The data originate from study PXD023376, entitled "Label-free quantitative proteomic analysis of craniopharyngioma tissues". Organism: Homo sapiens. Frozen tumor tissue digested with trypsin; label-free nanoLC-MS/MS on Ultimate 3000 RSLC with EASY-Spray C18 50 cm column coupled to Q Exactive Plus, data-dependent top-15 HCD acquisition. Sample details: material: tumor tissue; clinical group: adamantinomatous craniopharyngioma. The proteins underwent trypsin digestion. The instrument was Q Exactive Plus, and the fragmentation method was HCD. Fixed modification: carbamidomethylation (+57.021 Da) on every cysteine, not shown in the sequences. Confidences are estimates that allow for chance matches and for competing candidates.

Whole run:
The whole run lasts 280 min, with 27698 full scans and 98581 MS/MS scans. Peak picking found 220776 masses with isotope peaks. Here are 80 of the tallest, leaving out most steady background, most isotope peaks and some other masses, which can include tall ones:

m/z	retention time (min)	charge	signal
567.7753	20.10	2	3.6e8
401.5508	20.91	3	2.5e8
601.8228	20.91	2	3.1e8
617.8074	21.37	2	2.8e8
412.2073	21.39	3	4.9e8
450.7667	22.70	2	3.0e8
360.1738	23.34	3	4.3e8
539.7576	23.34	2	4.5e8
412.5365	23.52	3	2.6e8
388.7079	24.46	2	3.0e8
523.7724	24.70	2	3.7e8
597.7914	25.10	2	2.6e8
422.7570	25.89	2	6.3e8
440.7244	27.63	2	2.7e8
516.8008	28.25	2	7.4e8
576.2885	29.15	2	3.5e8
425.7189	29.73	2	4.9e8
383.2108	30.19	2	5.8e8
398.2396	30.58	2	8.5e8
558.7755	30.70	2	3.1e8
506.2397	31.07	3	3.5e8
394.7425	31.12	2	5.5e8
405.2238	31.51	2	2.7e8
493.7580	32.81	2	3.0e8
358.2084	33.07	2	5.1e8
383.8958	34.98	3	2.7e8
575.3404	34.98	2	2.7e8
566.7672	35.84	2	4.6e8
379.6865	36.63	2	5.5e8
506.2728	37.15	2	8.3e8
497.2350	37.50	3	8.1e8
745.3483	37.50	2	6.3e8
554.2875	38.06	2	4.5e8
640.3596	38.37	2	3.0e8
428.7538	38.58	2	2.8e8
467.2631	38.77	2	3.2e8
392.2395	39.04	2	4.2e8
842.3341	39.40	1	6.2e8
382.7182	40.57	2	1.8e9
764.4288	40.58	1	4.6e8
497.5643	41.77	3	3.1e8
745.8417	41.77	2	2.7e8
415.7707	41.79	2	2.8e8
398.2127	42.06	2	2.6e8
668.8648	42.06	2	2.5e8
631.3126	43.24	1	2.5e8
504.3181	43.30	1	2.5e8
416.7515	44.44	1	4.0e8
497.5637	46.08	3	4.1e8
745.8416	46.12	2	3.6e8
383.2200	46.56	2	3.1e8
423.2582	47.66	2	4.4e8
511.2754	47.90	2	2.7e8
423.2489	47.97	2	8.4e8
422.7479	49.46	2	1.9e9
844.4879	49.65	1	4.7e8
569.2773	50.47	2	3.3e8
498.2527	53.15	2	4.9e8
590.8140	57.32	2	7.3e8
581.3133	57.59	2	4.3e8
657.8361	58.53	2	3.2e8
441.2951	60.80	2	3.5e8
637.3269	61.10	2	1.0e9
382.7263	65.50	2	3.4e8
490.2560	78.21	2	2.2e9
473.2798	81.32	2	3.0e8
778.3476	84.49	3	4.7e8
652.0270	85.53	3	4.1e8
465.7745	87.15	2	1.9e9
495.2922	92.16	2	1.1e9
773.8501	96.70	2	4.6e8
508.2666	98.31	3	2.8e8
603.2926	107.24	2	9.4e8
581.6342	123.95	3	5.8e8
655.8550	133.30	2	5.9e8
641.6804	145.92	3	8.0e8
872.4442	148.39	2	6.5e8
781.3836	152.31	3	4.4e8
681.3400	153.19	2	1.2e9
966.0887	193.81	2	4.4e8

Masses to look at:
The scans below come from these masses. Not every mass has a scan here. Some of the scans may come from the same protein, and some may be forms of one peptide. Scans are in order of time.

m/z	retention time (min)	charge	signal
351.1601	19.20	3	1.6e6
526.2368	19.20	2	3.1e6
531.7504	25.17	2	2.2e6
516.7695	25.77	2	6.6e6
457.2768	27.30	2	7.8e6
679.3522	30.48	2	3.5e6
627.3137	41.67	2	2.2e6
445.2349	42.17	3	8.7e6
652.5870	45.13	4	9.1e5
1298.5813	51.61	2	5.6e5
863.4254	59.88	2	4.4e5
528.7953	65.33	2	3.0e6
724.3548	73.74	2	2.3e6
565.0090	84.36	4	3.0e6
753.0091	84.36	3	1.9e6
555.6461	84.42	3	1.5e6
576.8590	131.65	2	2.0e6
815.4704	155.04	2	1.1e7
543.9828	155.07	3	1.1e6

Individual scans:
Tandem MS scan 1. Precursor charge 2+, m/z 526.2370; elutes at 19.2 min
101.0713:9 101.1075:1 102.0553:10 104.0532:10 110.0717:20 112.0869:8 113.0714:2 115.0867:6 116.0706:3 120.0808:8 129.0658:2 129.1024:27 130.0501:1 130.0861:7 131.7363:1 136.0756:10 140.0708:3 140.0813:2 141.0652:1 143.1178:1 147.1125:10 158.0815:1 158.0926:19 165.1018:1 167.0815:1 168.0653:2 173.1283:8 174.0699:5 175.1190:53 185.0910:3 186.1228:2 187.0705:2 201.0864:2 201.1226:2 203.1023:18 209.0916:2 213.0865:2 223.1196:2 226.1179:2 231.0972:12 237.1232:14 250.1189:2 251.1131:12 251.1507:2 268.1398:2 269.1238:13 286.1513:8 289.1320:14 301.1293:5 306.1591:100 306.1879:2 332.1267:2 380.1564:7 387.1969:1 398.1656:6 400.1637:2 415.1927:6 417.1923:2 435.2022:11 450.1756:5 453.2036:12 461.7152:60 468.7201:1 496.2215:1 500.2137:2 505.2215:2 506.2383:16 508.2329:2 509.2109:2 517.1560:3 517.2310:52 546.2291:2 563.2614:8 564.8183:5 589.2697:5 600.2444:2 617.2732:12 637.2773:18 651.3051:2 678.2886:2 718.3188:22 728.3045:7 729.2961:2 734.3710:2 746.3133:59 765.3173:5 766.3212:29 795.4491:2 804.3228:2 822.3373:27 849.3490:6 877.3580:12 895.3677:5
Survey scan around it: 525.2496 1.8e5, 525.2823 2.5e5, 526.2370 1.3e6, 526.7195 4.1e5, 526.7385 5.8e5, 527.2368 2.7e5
First choice: EREMAEMR, probability 0.99
From: Prelamin-A/C (LMNA, P02545)
Labelled peaks: 102.06 -> a1; 104.05 -> Imm-M; 112.09 -> Imm-R-NH3; 158.09 -> y1-NH3; 175.12 -> y1; 201.09 -> internal AE; 268.14 -> b2-H2O; 269.12 -> b2-NH3; 286.15 -> b2; 289.13 -> y2-NH3; 306.16 -> y2; 332.13 -> internal EMA; 387.20 -> a3; 398.17 -> b3-NH3; 415.19 -> b3; 417.19 -> y3-H2O; 435.20 -> y3; 453.20 -> y7-NH3 2+; 461.72 -> y7 2+; 506.24 -> y4; 517.23 -> p-H2O 2+; 546.23 -> b4; 600.24 -> b5-NH3; 617.27 -> b5; 637.28 -> y5; 718.32 -> a6; 728.30 -> b6-H2O; 746.31 -> b6; 766.32 -> y6; 877.36 -> b7

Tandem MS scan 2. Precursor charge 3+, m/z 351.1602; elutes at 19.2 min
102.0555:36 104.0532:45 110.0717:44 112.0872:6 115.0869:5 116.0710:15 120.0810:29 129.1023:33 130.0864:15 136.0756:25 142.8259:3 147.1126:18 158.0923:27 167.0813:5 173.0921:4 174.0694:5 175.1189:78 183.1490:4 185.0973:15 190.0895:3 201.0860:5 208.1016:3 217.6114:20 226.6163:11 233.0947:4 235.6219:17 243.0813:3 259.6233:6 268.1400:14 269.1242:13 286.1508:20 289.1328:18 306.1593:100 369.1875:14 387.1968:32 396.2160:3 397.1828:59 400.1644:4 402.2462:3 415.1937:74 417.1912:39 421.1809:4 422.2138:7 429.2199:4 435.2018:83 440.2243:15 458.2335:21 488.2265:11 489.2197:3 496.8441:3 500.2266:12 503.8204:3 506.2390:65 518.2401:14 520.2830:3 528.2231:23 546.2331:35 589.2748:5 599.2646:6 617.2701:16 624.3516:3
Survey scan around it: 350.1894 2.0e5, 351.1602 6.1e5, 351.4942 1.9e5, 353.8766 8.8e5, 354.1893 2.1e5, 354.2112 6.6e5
The same neutral mass as scan 1, at another charge and at about the same time. The peaks in common include scan 1's b2, b3, b4, b5, y1, y2, y3 and y4.
First choice: EREMAEMR, probability 0.99
From: Prelamin-A/C (LMNA, P02545)
Labelled peaks: 102.06 -> a1; 104.05 -> Imm-M; 112.09 -> Imm-R-NH3; 158.09 -> y1-NH3; 173.09 -> internal AE-CO; 175.12 -> y1; 201.09 -> internal AE; 208.10 -> b3 2+; 268.14 -> b2-H2O; 269.12 -> b2-NH3; 286.15 -> b2; 289.13 -> y2-NH3; 306.16 -> y2; 387.20 -> a3; 397.18 -> b3-H2O; 415.19 -> b3; 417.19 -> y3-H2O; 435.20 -> y3; 488.23 -> y4-H2O; 506.24 -> y4; 518.24 -> a4; 528.22 -> b4-H2O; 546.23 -> b4; 589.27 -> a5; 599.26 -> b5-H2O; 617.27 -> b5

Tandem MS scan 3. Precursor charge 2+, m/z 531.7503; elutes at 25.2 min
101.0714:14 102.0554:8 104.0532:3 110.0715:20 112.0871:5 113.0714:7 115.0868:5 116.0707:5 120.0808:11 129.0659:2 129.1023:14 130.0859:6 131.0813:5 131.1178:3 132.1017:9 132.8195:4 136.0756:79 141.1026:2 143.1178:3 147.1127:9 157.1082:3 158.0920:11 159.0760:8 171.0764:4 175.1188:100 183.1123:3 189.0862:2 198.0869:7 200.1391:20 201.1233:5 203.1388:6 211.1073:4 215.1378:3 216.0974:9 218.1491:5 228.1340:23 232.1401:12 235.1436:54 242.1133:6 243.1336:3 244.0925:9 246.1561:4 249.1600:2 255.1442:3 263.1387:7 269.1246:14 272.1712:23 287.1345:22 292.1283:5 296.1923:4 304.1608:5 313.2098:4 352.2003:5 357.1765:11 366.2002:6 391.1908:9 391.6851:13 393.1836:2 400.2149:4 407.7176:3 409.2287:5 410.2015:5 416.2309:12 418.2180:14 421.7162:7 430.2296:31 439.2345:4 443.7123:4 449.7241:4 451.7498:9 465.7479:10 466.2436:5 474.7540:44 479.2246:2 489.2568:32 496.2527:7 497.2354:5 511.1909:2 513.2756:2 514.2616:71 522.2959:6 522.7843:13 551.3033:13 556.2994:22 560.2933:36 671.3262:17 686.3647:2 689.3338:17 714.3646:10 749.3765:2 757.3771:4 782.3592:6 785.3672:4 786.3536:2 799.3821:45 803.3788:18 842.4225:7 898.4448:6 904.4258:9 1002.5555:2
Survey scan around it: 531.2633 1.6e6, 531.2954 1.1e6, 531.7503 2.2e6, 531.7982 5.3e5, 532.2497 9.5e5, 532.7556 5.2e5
First choice: ASTNEAAWGR, probability 0.99
From: Proton myo-inositol cotransporter (SLC2A13, Q96QE2)
Labelled peaks: 102.06 -> Imm-E; 112.09 -> Imm-R-NH3; 131.08 -> a2; 157.11 -> y1-H2O; 158.09 -> y1-NH3; 159.08 -> b2; 175.12 -> y1; 232.14 -> y2; 242.11 -> b3-H2O; 393.18 -> y7-H2O 2+; 418.22 -> y3; 443.71 -> y8-H2O 2+; 489.26 -> y4; 560.29 -> y5; 671.33 -> y6-H2O; 689.33 -> y6; 785.37 -> y7-H2O; 786.35 -> y7-NH3; 803.38 -> y7; 904.43 -> y8

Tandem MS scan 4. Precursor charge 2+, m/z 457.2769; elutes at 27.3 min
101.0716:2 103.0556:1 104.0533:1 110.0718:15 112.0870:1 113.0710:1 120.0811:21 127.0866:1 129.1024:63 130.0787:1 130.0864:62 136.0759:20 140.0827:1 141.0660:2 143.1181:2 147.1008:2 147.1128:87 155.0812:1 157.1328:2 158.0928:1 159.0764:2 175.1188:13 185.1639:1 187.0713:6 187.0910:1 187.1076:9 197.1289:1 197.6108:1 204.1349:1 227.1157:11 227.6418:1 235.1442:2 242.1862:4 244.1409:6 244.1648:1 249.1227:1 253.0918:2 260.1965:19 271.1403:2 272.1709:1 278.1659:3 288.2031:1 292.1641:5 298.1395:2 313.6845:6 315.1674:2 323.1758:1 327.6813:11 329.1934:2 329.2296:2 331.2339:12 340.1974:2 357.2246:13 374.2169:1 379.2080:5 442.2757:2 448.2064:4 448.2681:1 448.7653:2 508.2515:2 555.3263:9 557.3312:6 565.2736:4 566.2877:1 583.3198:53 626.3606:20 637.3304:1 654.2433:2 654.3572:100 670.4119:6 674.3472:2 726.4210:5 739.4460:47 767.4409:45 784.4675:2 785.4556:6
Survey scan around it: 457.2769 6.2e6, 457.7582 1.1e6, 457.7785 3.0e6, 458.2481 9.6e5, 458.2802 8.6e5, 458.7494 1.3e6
First choice: SRLPEALK, probability 0.99
From: Protein phosphatase 1L (PPM1L, Q5SGD2)
Labelled peaks: 112.09 -> Imm-R-NH3; 129.10 -> y1-H2O; 130.09 -> y1-NH3; 147.11 -> y1; 227.12 -> b2-NH3; 227.64 -> b4 2+; 242.19 -> y2-H2O; 244.14 -> b2; 260.20 -> y2; 292.16 -> b5 2+; 298.14 -> internal PEA; 327.68 -> b6 2+; 329.23 -> a3; 331.23 -> y3; 340.20 -> b3-NH3; 357.22 -> b3; 448.27 -> p-H2O 2+; 448.77 -> p-NH3 2+; 555.33 -> a5; 557.33 -> y5; 566.29 -> b5-NH3; 583.32 -> b5; 626.36 -> a6; 637.33 -> b6-NH3; 654.36 -> b6; 670.41 -> y6; 739.45 -> a7; 767.44 -> b7

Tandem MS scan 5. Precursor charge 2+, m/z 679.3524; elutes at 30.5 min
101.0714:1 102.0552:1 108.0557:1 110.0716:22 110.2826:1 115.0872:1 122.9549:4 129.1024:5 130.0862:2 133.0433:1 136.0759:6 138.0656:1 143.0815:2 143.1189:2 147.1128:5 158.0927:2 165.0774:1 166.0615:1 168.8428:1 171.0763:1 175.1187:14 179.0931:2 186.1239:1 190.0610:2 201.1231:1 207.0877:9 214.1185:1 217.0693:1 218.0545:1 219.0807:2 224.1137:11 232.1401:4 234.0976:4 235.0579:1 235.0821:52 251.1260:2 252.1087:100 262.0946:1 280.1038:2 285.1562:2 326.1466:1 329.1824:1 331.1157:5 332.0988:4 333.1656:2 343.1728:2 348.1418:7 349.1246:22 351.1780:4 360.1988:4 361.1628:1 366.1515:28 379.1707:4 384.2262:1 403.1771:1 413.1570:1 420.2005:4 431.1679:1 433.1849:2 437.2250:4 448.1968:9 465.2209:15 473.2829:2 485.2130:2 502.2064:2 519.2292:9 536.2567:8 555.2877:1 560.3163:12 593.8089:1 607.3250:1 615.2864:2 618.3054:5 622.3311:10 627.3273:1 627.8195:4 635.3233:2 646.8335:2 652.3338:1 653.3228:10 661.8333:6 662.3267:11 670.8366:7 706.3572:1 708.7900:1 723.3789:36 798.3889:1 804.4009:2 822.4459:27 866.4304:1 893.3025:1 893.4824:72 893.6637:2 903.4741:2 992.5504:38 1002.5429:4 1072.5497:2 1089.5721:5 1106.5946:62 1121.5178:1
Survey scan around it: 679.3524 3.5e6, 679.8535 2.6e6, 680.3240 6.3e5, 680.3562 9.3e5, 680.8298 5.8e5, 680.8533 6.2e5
First choice: NHNVAVYSIQGR, probability 0.99
From: Protein phosphatase 1L (PPM1L, Q5SGD2)
Labelled peaks: 101.07 -> Imm-Q; 110.07 -> Imm-H; 136.08 -> Imm-Y; 158.09 -> y1-NH3; 175.12 -> y1; 186.12 -> internal NV-CO; 201.12 -> internal SI; 214.12 -> internal NV; 224.11 -> a2; 232.14 -> y2; 234.10 -> b2-H2O; 235.08 -> b2-NH3; 252.11 -> b2; 285.16 -> internal NVA; 329.18 -> internal SIQ; 343.17 -> y3-NH3; 348.14 -> b3-H2O; 349.12 -> b3-NH3; 351.18 -> internal HNV; 360.20 -> y3; 366.15 -> b3; 384.23 -> internal NVAV; 437.23 -> a4; 448.20 -> b4-NH3; 465.22 -> b4; 473.28 -> y4; 519.23 -> b5-NH3; 536.26 -> b5; 560.32 -> y5; 622.33 -> y11 2+; 635.32 -> b6; 670.84 -> p-NH3 2+; 706.36 -> y6-NH3; 723.38 -> y6; 798.39 -> b7; 822.45 -> y7; 893.48 -> y8; 992.55 -> y9; 1089.57 -> y10-NH3; 1106.59 -> y10

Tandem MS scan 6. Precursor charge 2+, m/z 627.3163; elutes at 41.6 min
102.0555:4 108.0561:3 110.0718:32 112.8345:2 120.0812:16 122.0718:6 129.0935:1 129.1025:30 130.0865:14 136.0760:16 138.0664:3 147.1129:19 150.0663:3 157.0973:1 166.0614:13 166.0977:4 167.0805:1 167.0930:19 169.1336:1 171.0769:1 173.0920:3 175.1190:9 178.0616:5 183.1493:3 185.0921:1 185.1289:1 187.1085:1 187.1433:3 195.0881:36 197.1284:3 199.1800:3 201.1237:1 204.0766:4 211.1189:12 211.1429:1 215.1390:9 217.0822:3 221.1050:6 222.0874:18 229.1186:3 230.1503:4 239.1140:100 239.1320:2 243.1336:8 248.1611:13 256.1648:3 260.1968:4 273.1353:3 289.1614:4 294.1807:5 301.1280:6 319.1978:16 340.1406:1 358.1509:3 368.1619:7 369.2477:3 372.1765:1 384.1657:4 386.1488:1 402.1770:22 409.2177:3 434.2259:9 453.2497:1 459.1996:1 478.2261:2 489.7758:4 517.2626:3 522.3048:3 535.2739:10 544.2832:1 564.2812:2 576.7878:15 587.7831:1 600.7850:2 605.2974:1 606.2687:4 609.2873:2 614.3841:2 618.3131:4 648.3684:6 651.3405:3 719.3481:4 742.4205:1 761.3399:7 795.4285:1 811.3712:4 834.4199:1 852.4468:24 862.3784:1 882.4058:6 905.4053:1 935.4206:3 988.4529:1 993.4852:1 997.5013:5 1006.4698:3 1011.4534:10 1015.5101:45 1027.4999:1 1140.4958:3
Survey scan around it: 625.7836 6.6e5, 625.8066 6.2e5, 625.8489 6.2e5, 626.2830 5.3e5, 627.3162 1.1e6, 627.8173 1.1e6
First choice: THYGFLTDATK, probability 0.90
From: FRAS1-related extracellular matrix protein 2 (FREM2, Q5SZK8)
Labelled peaks: 110.07 -> Imm-H; 120.08 -> Imm-F; 129.10 -> y1-H2O; 130.09 -> y1-NH3; 136.08 -> Imm-Y; 147.11 -> y1; 173.09 -> internal AT; 187.14 -> internal LT-CO; 197.13 -> internal LT-H2O; 211.12 -> a2; 215.14 -> internal LT; 217.08 -> internal TD; 221.11 -> b2-H2O; 230.15 -> y2-H2O; 239.11 -> b2; 248.16 -> y2; 273.14 -> internal HY-CO; 301.13 -> internal HY; 319.20 -> y3; 358.15 -> internal HYG; 368.16 -> internal YGF; 384.17 -> b3-H2O; 402.18 -> b3; 434.23 -> y4; 459.20 -> b4; 517.26 -> y5-H2O; 535.27 -> y5; 576.79 -> y10 2+; 606.27 -> b5; 618.31 -> p-H2O 2+; 719.35 -> b6; 795.43 -> y7; 852.45 -> y8; 935.42 -> b8; 988.45 -> b9-H2O; 997.50 -> y9-H2O; 1006.47 -> b9; 1015.51 -> y9

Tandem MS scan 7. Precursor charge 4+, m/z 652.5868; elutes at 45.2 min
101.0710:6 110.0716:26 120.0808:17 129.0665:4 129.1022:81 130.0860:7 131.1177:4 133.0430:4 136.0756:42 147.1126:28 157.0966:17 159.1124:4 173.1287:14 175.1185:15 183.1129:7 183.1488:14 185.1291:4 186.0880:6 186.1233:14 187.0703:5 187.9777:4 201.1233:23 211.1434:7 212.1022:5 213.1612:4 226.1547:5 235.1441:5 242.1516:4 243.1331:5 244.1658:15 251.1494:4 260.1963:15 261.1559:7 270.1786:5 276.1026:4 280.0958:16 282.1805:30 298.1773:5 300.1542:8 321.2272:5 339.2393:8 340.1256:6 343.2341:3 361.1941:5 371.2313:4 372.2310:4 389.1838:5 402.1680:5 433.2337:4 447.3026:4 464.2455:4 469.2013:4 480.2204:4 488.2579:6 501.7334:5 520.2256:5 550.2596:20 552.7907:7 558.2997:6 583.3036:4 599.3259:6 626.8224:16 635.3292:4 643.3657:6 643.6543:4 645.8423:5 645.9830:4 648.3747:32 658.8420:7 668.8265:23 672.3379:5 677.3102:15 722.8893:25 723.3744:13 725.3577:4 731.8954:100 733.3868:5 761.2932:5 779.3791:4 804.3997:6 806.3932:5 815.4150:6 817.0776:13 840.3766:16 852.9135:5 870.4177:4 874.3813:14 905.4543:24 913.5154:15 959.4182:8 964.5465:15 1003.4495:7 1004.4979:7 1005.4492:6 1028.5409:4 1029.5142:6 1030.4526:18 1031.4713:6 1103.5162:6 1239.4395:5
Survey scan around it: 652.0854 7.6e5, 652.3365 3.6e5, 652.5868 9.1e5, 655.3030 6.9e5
First choice: GVLCDKDGNAIPLSHDHKPYQLK picked at isotope +2, probability 0.99
From: Protein phosphatase 1L (PPM1L, Q5SGD2)
Labelled peaks: 101.07 -> Imm-Q; 110.07 -> Imm-H; 129.10 -> a2; 130.09 -> y1-NH3; 133.04 -> Imm-C(cam); 136.08 -> Imm-Y; 147.11 -> y1; 157.10 -> b2; 173.13 -> internal LS-CO; 183.11 -> internal LS-H2O; 183.15 -> internal IP-CO; 185.13 -> internal AI; 186.09 -> internal NA; 201.12 -> internal LS; 211.14 -> internal IP; 226.15 -> internal KP; 260.20 -> y2; 270.18 -> b3; 282.18 -> internal AIP; 340.13 -> internal SHD; 371.23 -> y3-NH3; 480.22 -> b9 2+; 488.26 -> y12 3+; 550.26 -> internal PLSHD; 583.30 -> y9 2+; 626.82 -> y10 2+; 648.37 -> y5; 668.83 -> b13-NH3 2+; 722.89 -> y12-H2O 2+; 723.37 -> y12-NH3 2+; 731.90 -> y12 2+; 779.38 -> y20 3+; 817.08 -> y21 3+; 913.52 -> y7; 959.42 -> b9; 1028.54 -> y8; 1030.45 -> b10

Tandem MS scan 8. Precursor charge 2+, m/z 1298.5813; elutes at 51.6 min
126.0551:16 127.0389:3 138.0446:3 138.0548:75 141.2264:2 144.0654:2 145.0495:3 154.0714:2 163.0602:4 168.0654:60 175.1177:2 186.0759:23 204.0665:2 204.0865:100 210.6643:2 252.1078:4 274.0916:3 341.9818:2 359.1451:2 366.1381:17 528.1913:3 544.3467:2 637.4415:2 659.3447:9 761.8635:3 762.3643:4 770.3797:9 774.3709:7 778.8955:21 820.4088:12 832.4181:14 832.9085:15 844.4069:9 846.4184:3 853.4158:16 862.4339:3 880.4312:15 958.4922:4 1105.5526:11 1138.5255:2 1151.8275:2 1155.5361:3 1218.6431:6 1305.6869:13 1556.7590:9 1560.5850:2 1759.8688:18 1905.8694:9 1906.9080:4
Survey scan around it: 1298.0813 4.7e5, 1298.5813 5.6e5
First choice: NHSIFLADINQER, glycosylated (about 1038 Da of glycan, composition uncertain), taking the precursor as the M+1 isotope peak, probability 0.90
From: Palmitoyl-protein thioesterase 1 (PPT1, P50897)
Labelled peaks: 138.05 -> oxonium HexNAc fragment; 144.07 -> oxonium HexNAc fragment; 168.07 -> oxonium HexNAc-2H2O; 175.12 -> y1; 186.08 -> oxonium HexNAc-H2O; 204.09 -> oxonium HexNAc; 252.11 -> b2; 366.14 -> oxonium HexHexNAc; 528.19 -> oxonium Hex2HexNAc; 659.34 -> y5; 774.37 -> y6; 778.90 -> Y0 2+; 880.43 -> b8-H2O; 958.49 -> y8; 1105.55 -> y9; 1218.64 -> y10; 1759.87 -> Y1

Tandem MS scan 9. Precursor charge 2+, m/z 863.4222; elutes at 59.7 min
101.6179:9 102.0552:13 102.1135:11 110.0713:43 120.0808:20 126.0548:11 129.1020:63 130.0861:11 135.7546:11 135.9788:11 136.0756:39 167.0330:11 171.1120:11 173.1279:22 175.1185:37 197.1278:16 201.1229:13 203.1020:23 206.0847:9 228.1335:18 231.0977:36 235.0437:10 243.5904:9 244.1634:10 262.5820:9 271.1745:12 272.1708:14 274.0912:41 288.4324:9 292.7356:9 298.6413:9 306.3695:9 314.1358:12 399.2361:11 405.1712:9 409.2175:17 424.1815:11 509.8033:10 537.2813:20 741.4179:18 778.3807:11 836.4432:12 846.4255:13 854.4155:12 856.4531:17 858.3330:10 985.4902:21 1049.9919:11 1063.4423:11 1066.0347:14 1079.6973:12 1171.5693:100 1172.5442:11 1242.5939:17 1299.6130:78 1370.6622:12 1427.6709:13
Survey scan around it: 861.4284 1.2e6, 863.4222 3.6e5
First choice: GLGAGAGAGEES[Formyl]PATSLPR, probability 0.85; or anything else, probability 0.15
From: Membrane-associated progesterone receptor component 2 (PGRMC2, O15173)
Labelled peaks: 102.06 -> Imm-E; 171.11 -> b2; 175.12 -> y1; 228.13 -> b3; 272.17 -> y2; 409.22 -> b6-H2O; 537.28 -> b8-H2O; 741.42 -> y7; 854.42 -> p-H2O 2+; 856.45 -> y8; 985.49 -> y9; 1242.59 -> y12; 1299.61 -> y13; 1370.66 -> y14; 1427.67 -> y15

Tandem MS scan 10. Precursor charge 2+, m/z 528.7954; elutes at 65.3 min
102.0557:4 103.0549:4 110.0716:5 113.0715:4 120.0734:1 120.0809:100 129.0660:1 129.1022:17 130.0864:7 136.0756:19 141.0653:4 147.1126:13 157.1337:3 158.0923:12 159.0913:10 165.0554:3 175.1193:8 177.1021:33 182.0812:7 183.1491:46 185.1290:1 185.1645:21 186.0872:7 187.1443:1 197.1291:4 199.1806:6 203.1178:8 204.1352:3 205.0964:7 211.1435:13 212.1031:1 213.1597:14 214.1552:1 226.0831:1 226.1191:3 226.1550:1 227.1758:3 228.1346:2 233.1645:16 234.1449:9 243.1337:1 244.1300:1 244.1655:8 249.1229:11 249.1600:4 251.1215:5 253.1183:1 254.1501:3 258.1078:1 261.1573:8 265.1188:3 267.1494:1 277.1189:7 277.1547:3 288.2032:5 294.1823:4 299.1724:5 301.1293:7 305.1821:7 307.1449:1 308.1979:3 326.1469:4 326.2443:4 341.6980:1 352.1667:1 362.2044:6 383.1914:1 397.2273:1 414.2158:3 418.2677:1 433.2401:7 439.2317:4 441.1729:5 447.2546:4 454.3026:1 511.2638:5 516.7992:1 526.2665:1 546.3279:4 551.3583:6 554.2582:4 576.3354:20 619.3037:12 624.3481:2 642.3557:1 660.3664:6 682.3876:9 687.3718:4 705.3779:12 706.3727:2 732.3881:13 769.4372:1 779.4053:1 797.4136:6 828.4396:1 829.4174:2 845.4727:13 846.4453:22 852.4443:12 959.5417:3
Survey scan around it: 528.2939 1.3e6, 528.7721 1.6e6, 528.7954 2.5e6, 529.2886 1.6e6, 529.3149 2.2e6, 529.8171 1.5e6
First choice: PIWNIATNK, probability 0.99
From: V-type proton ATPase 116 kDa subunit a 1 (ATP6V0A1, Q93050)
Labelled peaks: 129.10 -> y1-H2O; 130.09 -> y1-NH3; 147.11 -> y1; 159.09 -> Imm-W; 183.15 -> a2; 211.14 -> b2; 244.13 -> y2-NH3; 261.16 -> y2; 299.17 -> internal NIA; 362.20 -> y3; 397.23 -> b3; 414.22 -> internal IWN; 433.24 -> y4; 511.26 -> b4; 546.33 -> y5; 624.35 -> b5; 642.36 -> y6-H2O; 660.37 -> y6; 779.41 -> b7-NH3; 828.44 -> y7-H2O; 829.42 -> y7-NH3; 846.45 -> y7; 959.54 -> y8

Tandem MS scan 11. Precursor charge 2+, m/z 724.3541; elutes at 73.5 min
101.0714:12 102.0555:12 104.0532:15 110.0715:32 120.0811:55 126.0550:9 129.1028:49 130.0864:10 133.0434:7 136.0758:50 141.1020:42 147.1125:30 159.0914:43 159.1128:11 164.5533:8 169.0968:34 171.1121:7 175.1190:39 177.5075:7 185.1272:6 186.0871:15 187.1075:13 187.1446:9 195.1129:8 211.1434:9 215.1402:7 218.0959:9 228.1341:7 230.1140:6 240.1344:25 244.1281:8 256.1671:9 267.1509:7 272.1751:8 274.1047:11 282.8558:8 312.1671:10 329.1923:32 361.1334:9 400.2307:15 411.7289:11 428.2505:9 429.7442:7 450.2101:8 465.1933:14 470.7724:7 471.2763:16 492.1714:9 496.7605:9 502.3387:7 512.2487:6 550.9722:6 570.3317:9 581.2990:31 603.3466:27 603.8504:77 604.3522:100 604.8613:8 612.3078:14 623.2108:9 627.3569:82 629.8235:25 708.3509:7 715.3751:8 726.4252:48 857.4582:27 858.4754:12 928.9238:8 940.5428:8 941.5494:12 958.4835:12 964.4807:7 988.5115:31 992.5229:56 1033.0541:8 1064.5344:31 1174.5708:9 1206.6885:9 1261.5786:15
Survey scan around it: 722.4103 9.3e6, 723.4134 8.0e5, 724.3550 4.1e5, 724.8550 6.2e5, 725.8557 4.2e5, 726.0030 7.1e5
First choice: VSSGEMMVGGLAPGR, probability 0.99
From: Glial fibrillary acidic protein (GFAP, P14136)
Labelled peaks: 102.06 -> Imm-E; 104.05 -> Imm-M; 159.11 -> a2; 169.10 -> b2-H2O; 175.12 -> y1; 187.11 -> b2; 228.13 -> internal GGL; 274.10 -> internal SGE; 312.17 -> y3-NH3; 329.19 -> y3; 361.13 -> internal SSGE; 400.23 -> y4; 570.33 -> y6; 627.36 -> y7; 726.43 -> y8; 857.46 -> y9; 988.51 -> y10; 1174.57 -> y12

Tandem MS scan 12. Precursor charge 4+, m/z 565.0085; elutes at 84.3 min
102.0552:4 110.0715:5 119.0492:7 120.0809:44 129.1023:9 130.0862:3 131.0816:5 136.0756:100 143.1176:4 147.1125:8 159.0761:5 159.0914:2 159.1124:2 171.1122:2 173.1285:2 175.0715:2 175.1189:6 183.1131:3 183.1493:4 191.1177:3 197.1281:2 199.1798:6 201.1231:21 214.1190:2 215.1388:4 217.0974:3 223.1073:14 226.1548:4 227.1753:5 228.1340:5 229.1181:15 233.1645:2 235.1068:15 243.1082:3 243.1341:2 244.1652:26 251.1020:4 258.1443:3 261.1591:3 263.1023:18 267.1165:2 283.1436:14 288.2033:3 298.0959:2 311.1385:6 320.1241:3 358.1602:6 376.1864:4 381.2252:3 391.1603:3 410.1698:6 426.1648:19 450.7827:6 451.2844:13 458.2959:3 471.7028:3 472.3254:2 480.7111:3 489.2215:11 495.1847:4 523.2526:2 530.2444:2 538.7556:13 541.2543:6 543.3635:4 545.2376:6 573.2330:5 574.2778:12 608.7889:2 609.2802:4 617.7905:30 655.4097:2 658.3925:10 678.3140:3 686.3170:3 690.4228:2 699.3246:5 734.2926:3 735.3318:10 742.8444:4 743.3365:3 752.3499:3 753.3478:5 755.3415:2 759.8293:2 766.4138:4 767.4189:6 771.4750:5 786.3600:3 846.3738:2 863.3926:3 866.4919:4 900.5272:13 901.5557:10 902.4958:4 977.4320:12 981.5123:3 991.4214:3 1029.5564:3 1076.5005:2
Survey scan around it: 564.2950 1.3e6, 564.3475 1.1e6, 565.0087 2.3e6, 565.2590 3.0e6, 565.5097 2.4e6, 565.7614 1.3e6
First choice: YFDFLSSYSAVNQGHCHPK, probability 0.99
From: Ornithine aminotransferase, mitochondrial (OAT, P04181)
Labelled peaks: 110.07 -> Imm-H; 120.08 -> Imm-F; 129.10 -> y1-H2O; 130.09 -> y1-NH3; 131.08 -> internal SA-CO; 136.08 -> Imm-Y; 143.12 -> internal AV-CO; 147.11 -> y1; 159.08 -> internal SA; 171.11 -> internal AV; 173.13 -> internal LS-CO; 175.07 -> internal SS; 183.11 -> internal LS-H2O; 191.12 -> y3 2+; 201.12 -> internal LS; 214.12 -> internal VN; 223.11 -> internal SY-CO; 226.15 -> y2-H2O; 233.16 -> internal FL-CO; 235.11 -> internal FD-CO; 243.11 -> internal NQ; 244.17 -> y2; 251.10 -> internal SY; 258.14 -> internal SAV; 261.16 -> internal FL; 263.10 -> internal FD; 283.14 -> a2; 298.10 -> internal HC; 311.14 -> b2; 376.19 -> internal DFL; 381.23 -> y3; 410.17 -> internal FDF; 426.16 -> b3; 480.71 -> y8-NH3 2+; 489.22 -> y8 2+; 523.25 -> internal FDFL; 530.24 -> y9-NH3 2+; 538.76 -> y9 2+; 541.25 -> y4; 545.24 -> a4; 573.23 -> b4; 574.28 -> y10 2+; 608.79 -> y11-H2O 2+; 609.28 -> y11-NH3 2+; 617.79 -> y11 2+; 678.31 -> y5; 686.32 -> b5; 699.32 -> y12 2+; 735.33 -> y6; 742.84 -> y13 2+; 755.34 -> b6-H2O; 786.36 -> y14 2+; 846.37 -> y7-NH3; 863.39 -> y7; 977.43 -> y8; 1076.50 -> y9

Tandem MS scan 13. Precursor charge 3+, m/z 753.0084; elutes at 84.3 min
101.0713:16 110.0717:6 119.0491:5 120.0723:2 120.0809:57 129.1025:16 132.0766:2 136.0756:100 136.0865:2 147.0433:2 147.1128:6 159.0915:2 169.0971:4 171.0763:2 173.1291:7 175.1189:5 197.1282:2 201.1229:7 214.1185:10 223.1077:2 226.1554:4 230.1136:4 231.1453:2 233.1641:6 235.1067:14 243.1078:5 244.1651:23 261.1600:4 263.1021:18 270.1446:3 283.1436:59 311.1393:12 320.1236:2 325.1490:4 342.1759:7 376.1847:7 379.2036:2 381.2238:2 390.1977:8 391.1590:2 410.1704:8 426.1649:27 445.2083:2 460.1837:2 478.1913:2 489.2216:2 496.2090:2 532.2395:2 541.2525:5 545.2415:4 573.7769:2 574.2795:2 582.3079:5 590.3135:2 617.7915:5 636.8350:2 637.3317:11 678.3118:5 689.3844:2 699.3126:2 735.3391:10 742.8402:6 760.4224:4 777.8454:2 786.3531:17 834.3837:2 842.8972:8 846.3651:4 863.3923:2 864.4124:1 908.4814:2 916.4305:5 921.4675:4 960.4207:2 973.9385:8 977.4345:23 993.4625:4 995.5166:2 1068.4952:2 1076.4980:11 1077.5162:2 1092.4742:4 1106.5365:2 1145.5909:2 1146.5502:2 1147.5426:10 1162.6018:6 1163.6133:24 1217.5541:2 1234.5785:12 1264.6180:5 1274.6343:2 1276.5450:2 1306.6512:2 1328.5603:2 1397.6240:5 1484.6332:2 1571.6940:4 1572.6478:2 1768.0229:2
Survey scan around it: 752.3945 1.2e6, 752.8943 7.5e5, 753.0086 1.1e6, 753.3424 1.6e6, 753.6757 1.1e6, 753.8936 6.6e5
The same neutral mass as scan 12, at another charge and at about the same time. The peaks in common include scan 12's y8, y8 2+, y9, y10 2+, y11 2+, y12 2+, y13 2+ and y14 2+.
First choice: YFDFLSSYSAVNQGHCHPK, probability 0.99
From: Ornithine aminotransferase, mitochondrial (OAT, P04181)
Labelled peaks: 101.07 -> Imm-Q; 110.07 -> Imm-H; 120.08 -> Imm-F; 129.10 -> y1-H2O; 136.08 -> Imm-Y; 147.11 -> y1; 173.13 -> internal LS-CO; 201.12 -> internal LS; 214.12 -> internal VN; 226.16 -> y2-H2O; 233.16 -> internal FL-CO; 235.11 -> internal FD-CO; 243.11 -> internal NQ; 244.17 -> y2; 261.16 -> internal FL; 263.10 -> internal FD; 283.14 -> a2; 311.14 -> b2; 342.18 -> internal VNQ; 376.18 -> internal DFL; 381.22 -> y3; 410.17 -> internal FDF; 426.16 -> b3; 489.22 -> y8 2+; 541.25 -> y4; 574.28 -> y10 2+; 617.79 -> y11 2+; 678.31 -> y5; 699.31 -> y12 2+; 735.34 -> y6; 742.84 -> y13 2+; 777.85 -> y14-NH3 2+; 786.35 -> y14 2+; 834.38 -> y15-NH3 2+; 842.90 -> y15 2+; 846.37 -> y7-NH3; 863.39 -> y7; 916.43 -> y16 2+; 960.42 -> y8-NH3; 973.94 -> y17 2+; 977.43 -> y8; 1076.50 -> y9; 1092.47 -> b9-H2O; 1147.54 -> y10; 1217.55 -> y11-NH3; 1234.58 -> y11; 1397.62 -> y12; 1571.69 -> y14

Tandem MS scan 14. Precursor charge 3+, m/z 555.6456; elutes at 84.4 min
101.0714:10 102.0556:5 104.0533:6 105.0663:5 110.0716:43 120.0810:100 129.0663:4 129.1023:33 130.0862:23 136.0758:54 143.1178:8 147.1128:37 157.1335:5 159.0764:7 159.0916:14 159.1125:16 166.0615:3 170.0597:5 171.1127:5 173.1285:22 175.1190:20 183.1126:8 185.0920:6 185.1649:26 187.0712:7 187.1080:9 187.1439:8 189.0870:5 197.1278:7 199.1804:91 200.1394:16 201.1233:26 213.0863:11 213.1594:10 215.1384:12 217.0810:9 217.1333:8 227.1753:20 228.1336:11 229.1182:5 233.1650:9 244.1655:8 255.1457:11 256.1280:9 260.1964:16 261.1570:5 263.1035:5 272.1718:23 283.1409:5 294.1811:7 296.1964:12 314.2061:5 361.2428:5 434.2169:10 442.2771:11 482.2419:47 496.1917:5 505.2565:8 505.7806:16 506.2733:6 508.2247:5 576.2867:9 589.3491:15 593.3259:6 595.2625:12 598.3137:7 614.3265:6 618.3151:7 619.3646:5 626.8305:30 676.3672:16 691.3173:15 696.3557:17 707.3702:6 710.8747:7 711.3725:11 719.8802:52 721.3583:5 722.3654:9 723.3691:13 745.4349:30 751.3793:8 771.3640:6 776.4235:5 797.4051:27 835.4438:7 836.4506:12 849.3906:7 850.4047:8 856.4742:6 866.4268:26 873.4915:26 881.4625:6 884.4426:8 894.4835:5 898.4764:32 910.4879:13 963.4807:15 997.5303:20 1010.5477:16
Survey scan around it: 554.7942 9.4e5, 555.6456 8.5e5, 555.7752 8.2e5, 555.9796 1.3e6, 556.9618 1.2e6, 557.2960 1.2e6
First choice: LISVGGQHQGVFGLPR, probability 0.99
From: Palmitoyl-protein thioesterase 1 (PPT1, P50897)
Labelled peaks: 101.07 -> Imm-Q; 110.07 -> Imm-H; 120.08 -> Imm-F; 175.12 -> y1; 199.18 -> a2; 227.18 -> b2; 255.15 -> y2-NH3; 272.17 -> y2; 296.20 -> b3-H2O; 314.21 -> b3; 442.28 -> y4; 505.78 -> y9 2+; 589.35 -> y5; 618.32 -> y12-NH3 2+; 626.83 -> y12 2+; 676.37 -> y13 2+; 710.87 -> y14-H2O 2+; 711.37 -> y14-NH3 2+; 719.88 -> y14 2+; 745.43 -> y7; 776.42 -> y15 2+; 856.47 -> y8-NH3; 873.49 -> y8; 1010.55 -> y9

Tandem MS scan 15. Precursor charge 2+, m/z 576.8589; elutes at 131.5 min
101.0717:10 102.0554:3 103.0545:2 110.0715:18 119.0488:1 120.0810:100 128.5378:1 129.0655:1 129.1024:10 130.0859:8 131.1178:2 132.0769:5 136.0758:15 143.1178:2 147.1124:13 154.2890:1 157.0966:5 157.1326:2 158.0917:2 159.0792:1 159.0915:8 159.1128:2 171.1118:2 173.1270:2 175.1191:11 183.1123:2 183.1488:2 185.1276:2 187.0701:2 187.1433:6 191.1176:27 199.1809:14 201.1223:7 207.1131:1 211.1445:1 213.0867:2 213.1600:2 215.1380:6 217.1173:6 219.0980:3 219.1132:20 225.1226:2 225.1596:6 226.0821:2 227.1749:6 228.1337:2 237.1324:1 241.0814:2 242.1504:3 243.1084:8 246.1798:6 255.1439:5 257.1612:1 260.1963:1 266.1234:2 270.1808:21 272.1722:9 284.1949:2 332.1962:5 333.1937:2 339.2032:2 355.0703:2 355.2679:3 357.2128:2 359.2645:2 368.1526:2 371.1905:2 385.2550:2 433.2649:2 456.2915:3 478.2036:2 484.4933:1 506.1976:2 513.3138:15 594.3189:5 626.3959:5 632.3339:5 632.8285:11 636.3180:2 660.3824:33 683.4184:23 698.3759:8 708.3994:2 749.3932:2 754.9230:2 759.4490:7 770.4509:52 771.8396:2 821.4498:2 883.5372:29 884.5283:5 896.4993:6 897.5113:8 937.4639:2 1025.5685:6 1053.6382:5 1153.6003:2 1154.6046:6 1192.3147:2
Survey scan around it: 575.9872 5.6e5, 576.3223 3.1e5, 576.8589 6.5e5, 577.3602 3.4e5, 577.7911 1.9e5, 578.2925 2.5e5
First choice: VGILSGLGALPR, probability 0.99
From: FRAS1-related extracellular matrix protein 2 (FREM2, Q5SZK8)
Labelled peaks: 129.10 -> a2; 157.10 -> b2; 158.09 -> y1-NH3; 175.12 -> y1; 228.13 -> internal GLG; 242.15 -> internal LGA; 255.14 -> y2-NH3; 270.18 -> b3; 272.17 -> y2; 284.19 -> internal GIL; 339.20 -> internal GALP; 385.26 -> y3; 433.26 -> y9-H2O 2+; 456.29 -> y4; 513.31 -> y5; 626.40 -> y6; 683.42 -> y7; 770.45 -> y8; 883.54 -> y9; 1053.64 -> y11

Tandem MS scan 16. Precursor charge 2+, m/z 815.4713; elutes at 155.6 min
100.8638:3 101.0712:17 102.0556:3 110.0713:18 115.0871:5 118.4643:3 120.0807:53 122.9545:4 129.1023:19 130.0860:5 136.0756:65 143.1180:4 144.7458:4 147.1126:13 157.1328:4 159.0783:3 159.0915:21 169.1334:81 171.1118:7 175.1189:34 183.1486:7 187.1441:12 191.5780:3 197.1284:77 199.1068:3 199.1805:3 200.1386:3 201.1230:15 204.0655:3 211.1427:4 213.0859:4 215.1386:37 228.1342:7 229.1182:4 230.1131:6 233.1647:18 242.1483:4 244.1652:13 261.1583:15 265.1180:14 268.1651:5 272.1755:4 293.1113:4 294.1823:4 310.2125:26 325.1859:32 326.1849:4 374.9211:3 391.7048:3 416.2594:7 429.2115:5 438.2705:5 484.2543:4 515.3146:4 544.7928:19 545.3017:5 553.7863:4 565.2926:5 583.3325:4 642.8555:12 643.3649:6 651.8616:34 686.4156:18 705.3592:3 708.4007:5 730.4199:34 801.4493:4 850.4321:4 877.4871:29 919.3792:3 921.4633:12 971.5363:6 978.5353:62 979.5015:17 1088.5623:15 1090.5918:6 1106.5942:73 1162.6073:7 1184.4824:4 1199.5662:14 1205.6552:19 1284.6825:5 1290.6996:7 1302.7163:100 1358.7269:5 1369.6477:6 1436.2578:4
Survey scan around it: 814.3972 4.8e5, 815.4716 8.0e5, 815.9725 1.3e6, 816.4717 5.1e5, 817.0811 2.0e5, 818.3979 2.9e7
First choice: ITIPVQTFSNLQIR, probability 0.99
From: Glial fibrillary acidic protein (GFAP, P14136)
Labelled peaks: 101.07 -> Imm-Q; 120.08 -> Imm-F; 175.12 -> y1; 183.15 -> internal IP-CO; 187.14 -> a2; 197.13 -> b2-H2O; 200.14 -> internal VQ-CO; 211.14 -> internal IP; 215.14 -> b2; 228.13 -> internal VQ; 230.11 -> internal QT; 242.15 -> internal LQ; 310.21 -> b3-H2O; 325.19 -> internal PVQ; 416.26 -> y3; 438.27 -> internal IPVQ; 544.79 -> y9-H2O 2+; 642.86 -> y11-H2O 2+; 651.86 -> y11 2+; 708.40 -> y12 2+; 730.42 -> y6; 877.49 -> y7; 978.54 -> y8; 1106.59 -> y9; 1205.66 -> y10; 1302.72 -> y11

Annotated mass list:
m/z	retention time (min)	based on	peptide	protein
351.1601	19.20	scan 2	EREMAEMR	LMNA
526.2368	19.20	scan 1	EREMAEMR	LMNA
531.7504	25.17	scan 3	ASTNEAAWGR	SLC2A13
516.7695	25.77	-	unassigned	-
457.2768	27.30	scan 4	SRLPEALK	PPM1L
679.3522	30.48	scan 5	NHNVAVYSIQGR	PPM1L
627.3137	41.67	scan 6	THYGFLTDATK	FREM2
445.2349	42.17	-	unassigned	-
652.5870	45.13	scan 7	GVLCDKDGNAIPLSHDHKPYQLK picked at isotope +2	PPM1L
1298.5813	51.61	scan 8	NHSIFLADINQER with an N-glycan of about 1038 Da, composition not settled, taking the precursor as the M+1 isotope peak	PPT1
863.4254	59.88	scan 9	GLGAGAGAGEES[Formyl]PATSLPR	PGRMC2
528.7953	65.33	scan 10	PIWNIATNK	ATP6V0A1
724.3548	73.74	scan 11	VSSGEMMVGGLAPGR	GFAP
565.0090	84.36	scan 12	YFDFLSSYSAVNQGHCHPK	OAT
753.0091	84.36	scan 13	YFDFLSSYSAVNQGHCHPK	OAT
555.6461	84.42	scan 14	LISVGGQHQGVFGLPR	PPT1
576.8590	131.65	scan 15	VGILSGLGALPR	FREM2
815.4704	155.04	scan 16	ITIPVQTFSNLQIR	GFAP
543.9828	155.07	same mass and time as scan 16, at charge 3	ITIPVQTFSNLQIR	GFAP

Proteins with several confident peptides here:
- Scans 4, 5 and 7: 3 peptides of Protein phosphatase 1L (PPM1L, Q5SGD2). These scans cover residues 90-101, 141-148 and 215-237 of its 360 residues.
- Scans 6 and 15: 2 peptides of FRAS1-related extracellular matrix protein 2 (FREM2, Q5SZK8). These scans cover residues 218-229 and 2591-2601 of its 3169 residues.
- Scans 8 and 14: 2 peptides of Palmitoyl-protein thioesterase 1 (PPT1, P50897). These scans cover residues 136-151 and 197-209 of its 306 residues.
- Scans 11 and 16: 2 peptides of Glial fibrillary acidic protein (GFAP, P14136). These scans cover residues 15-29 and 377-390 of its 432 residues.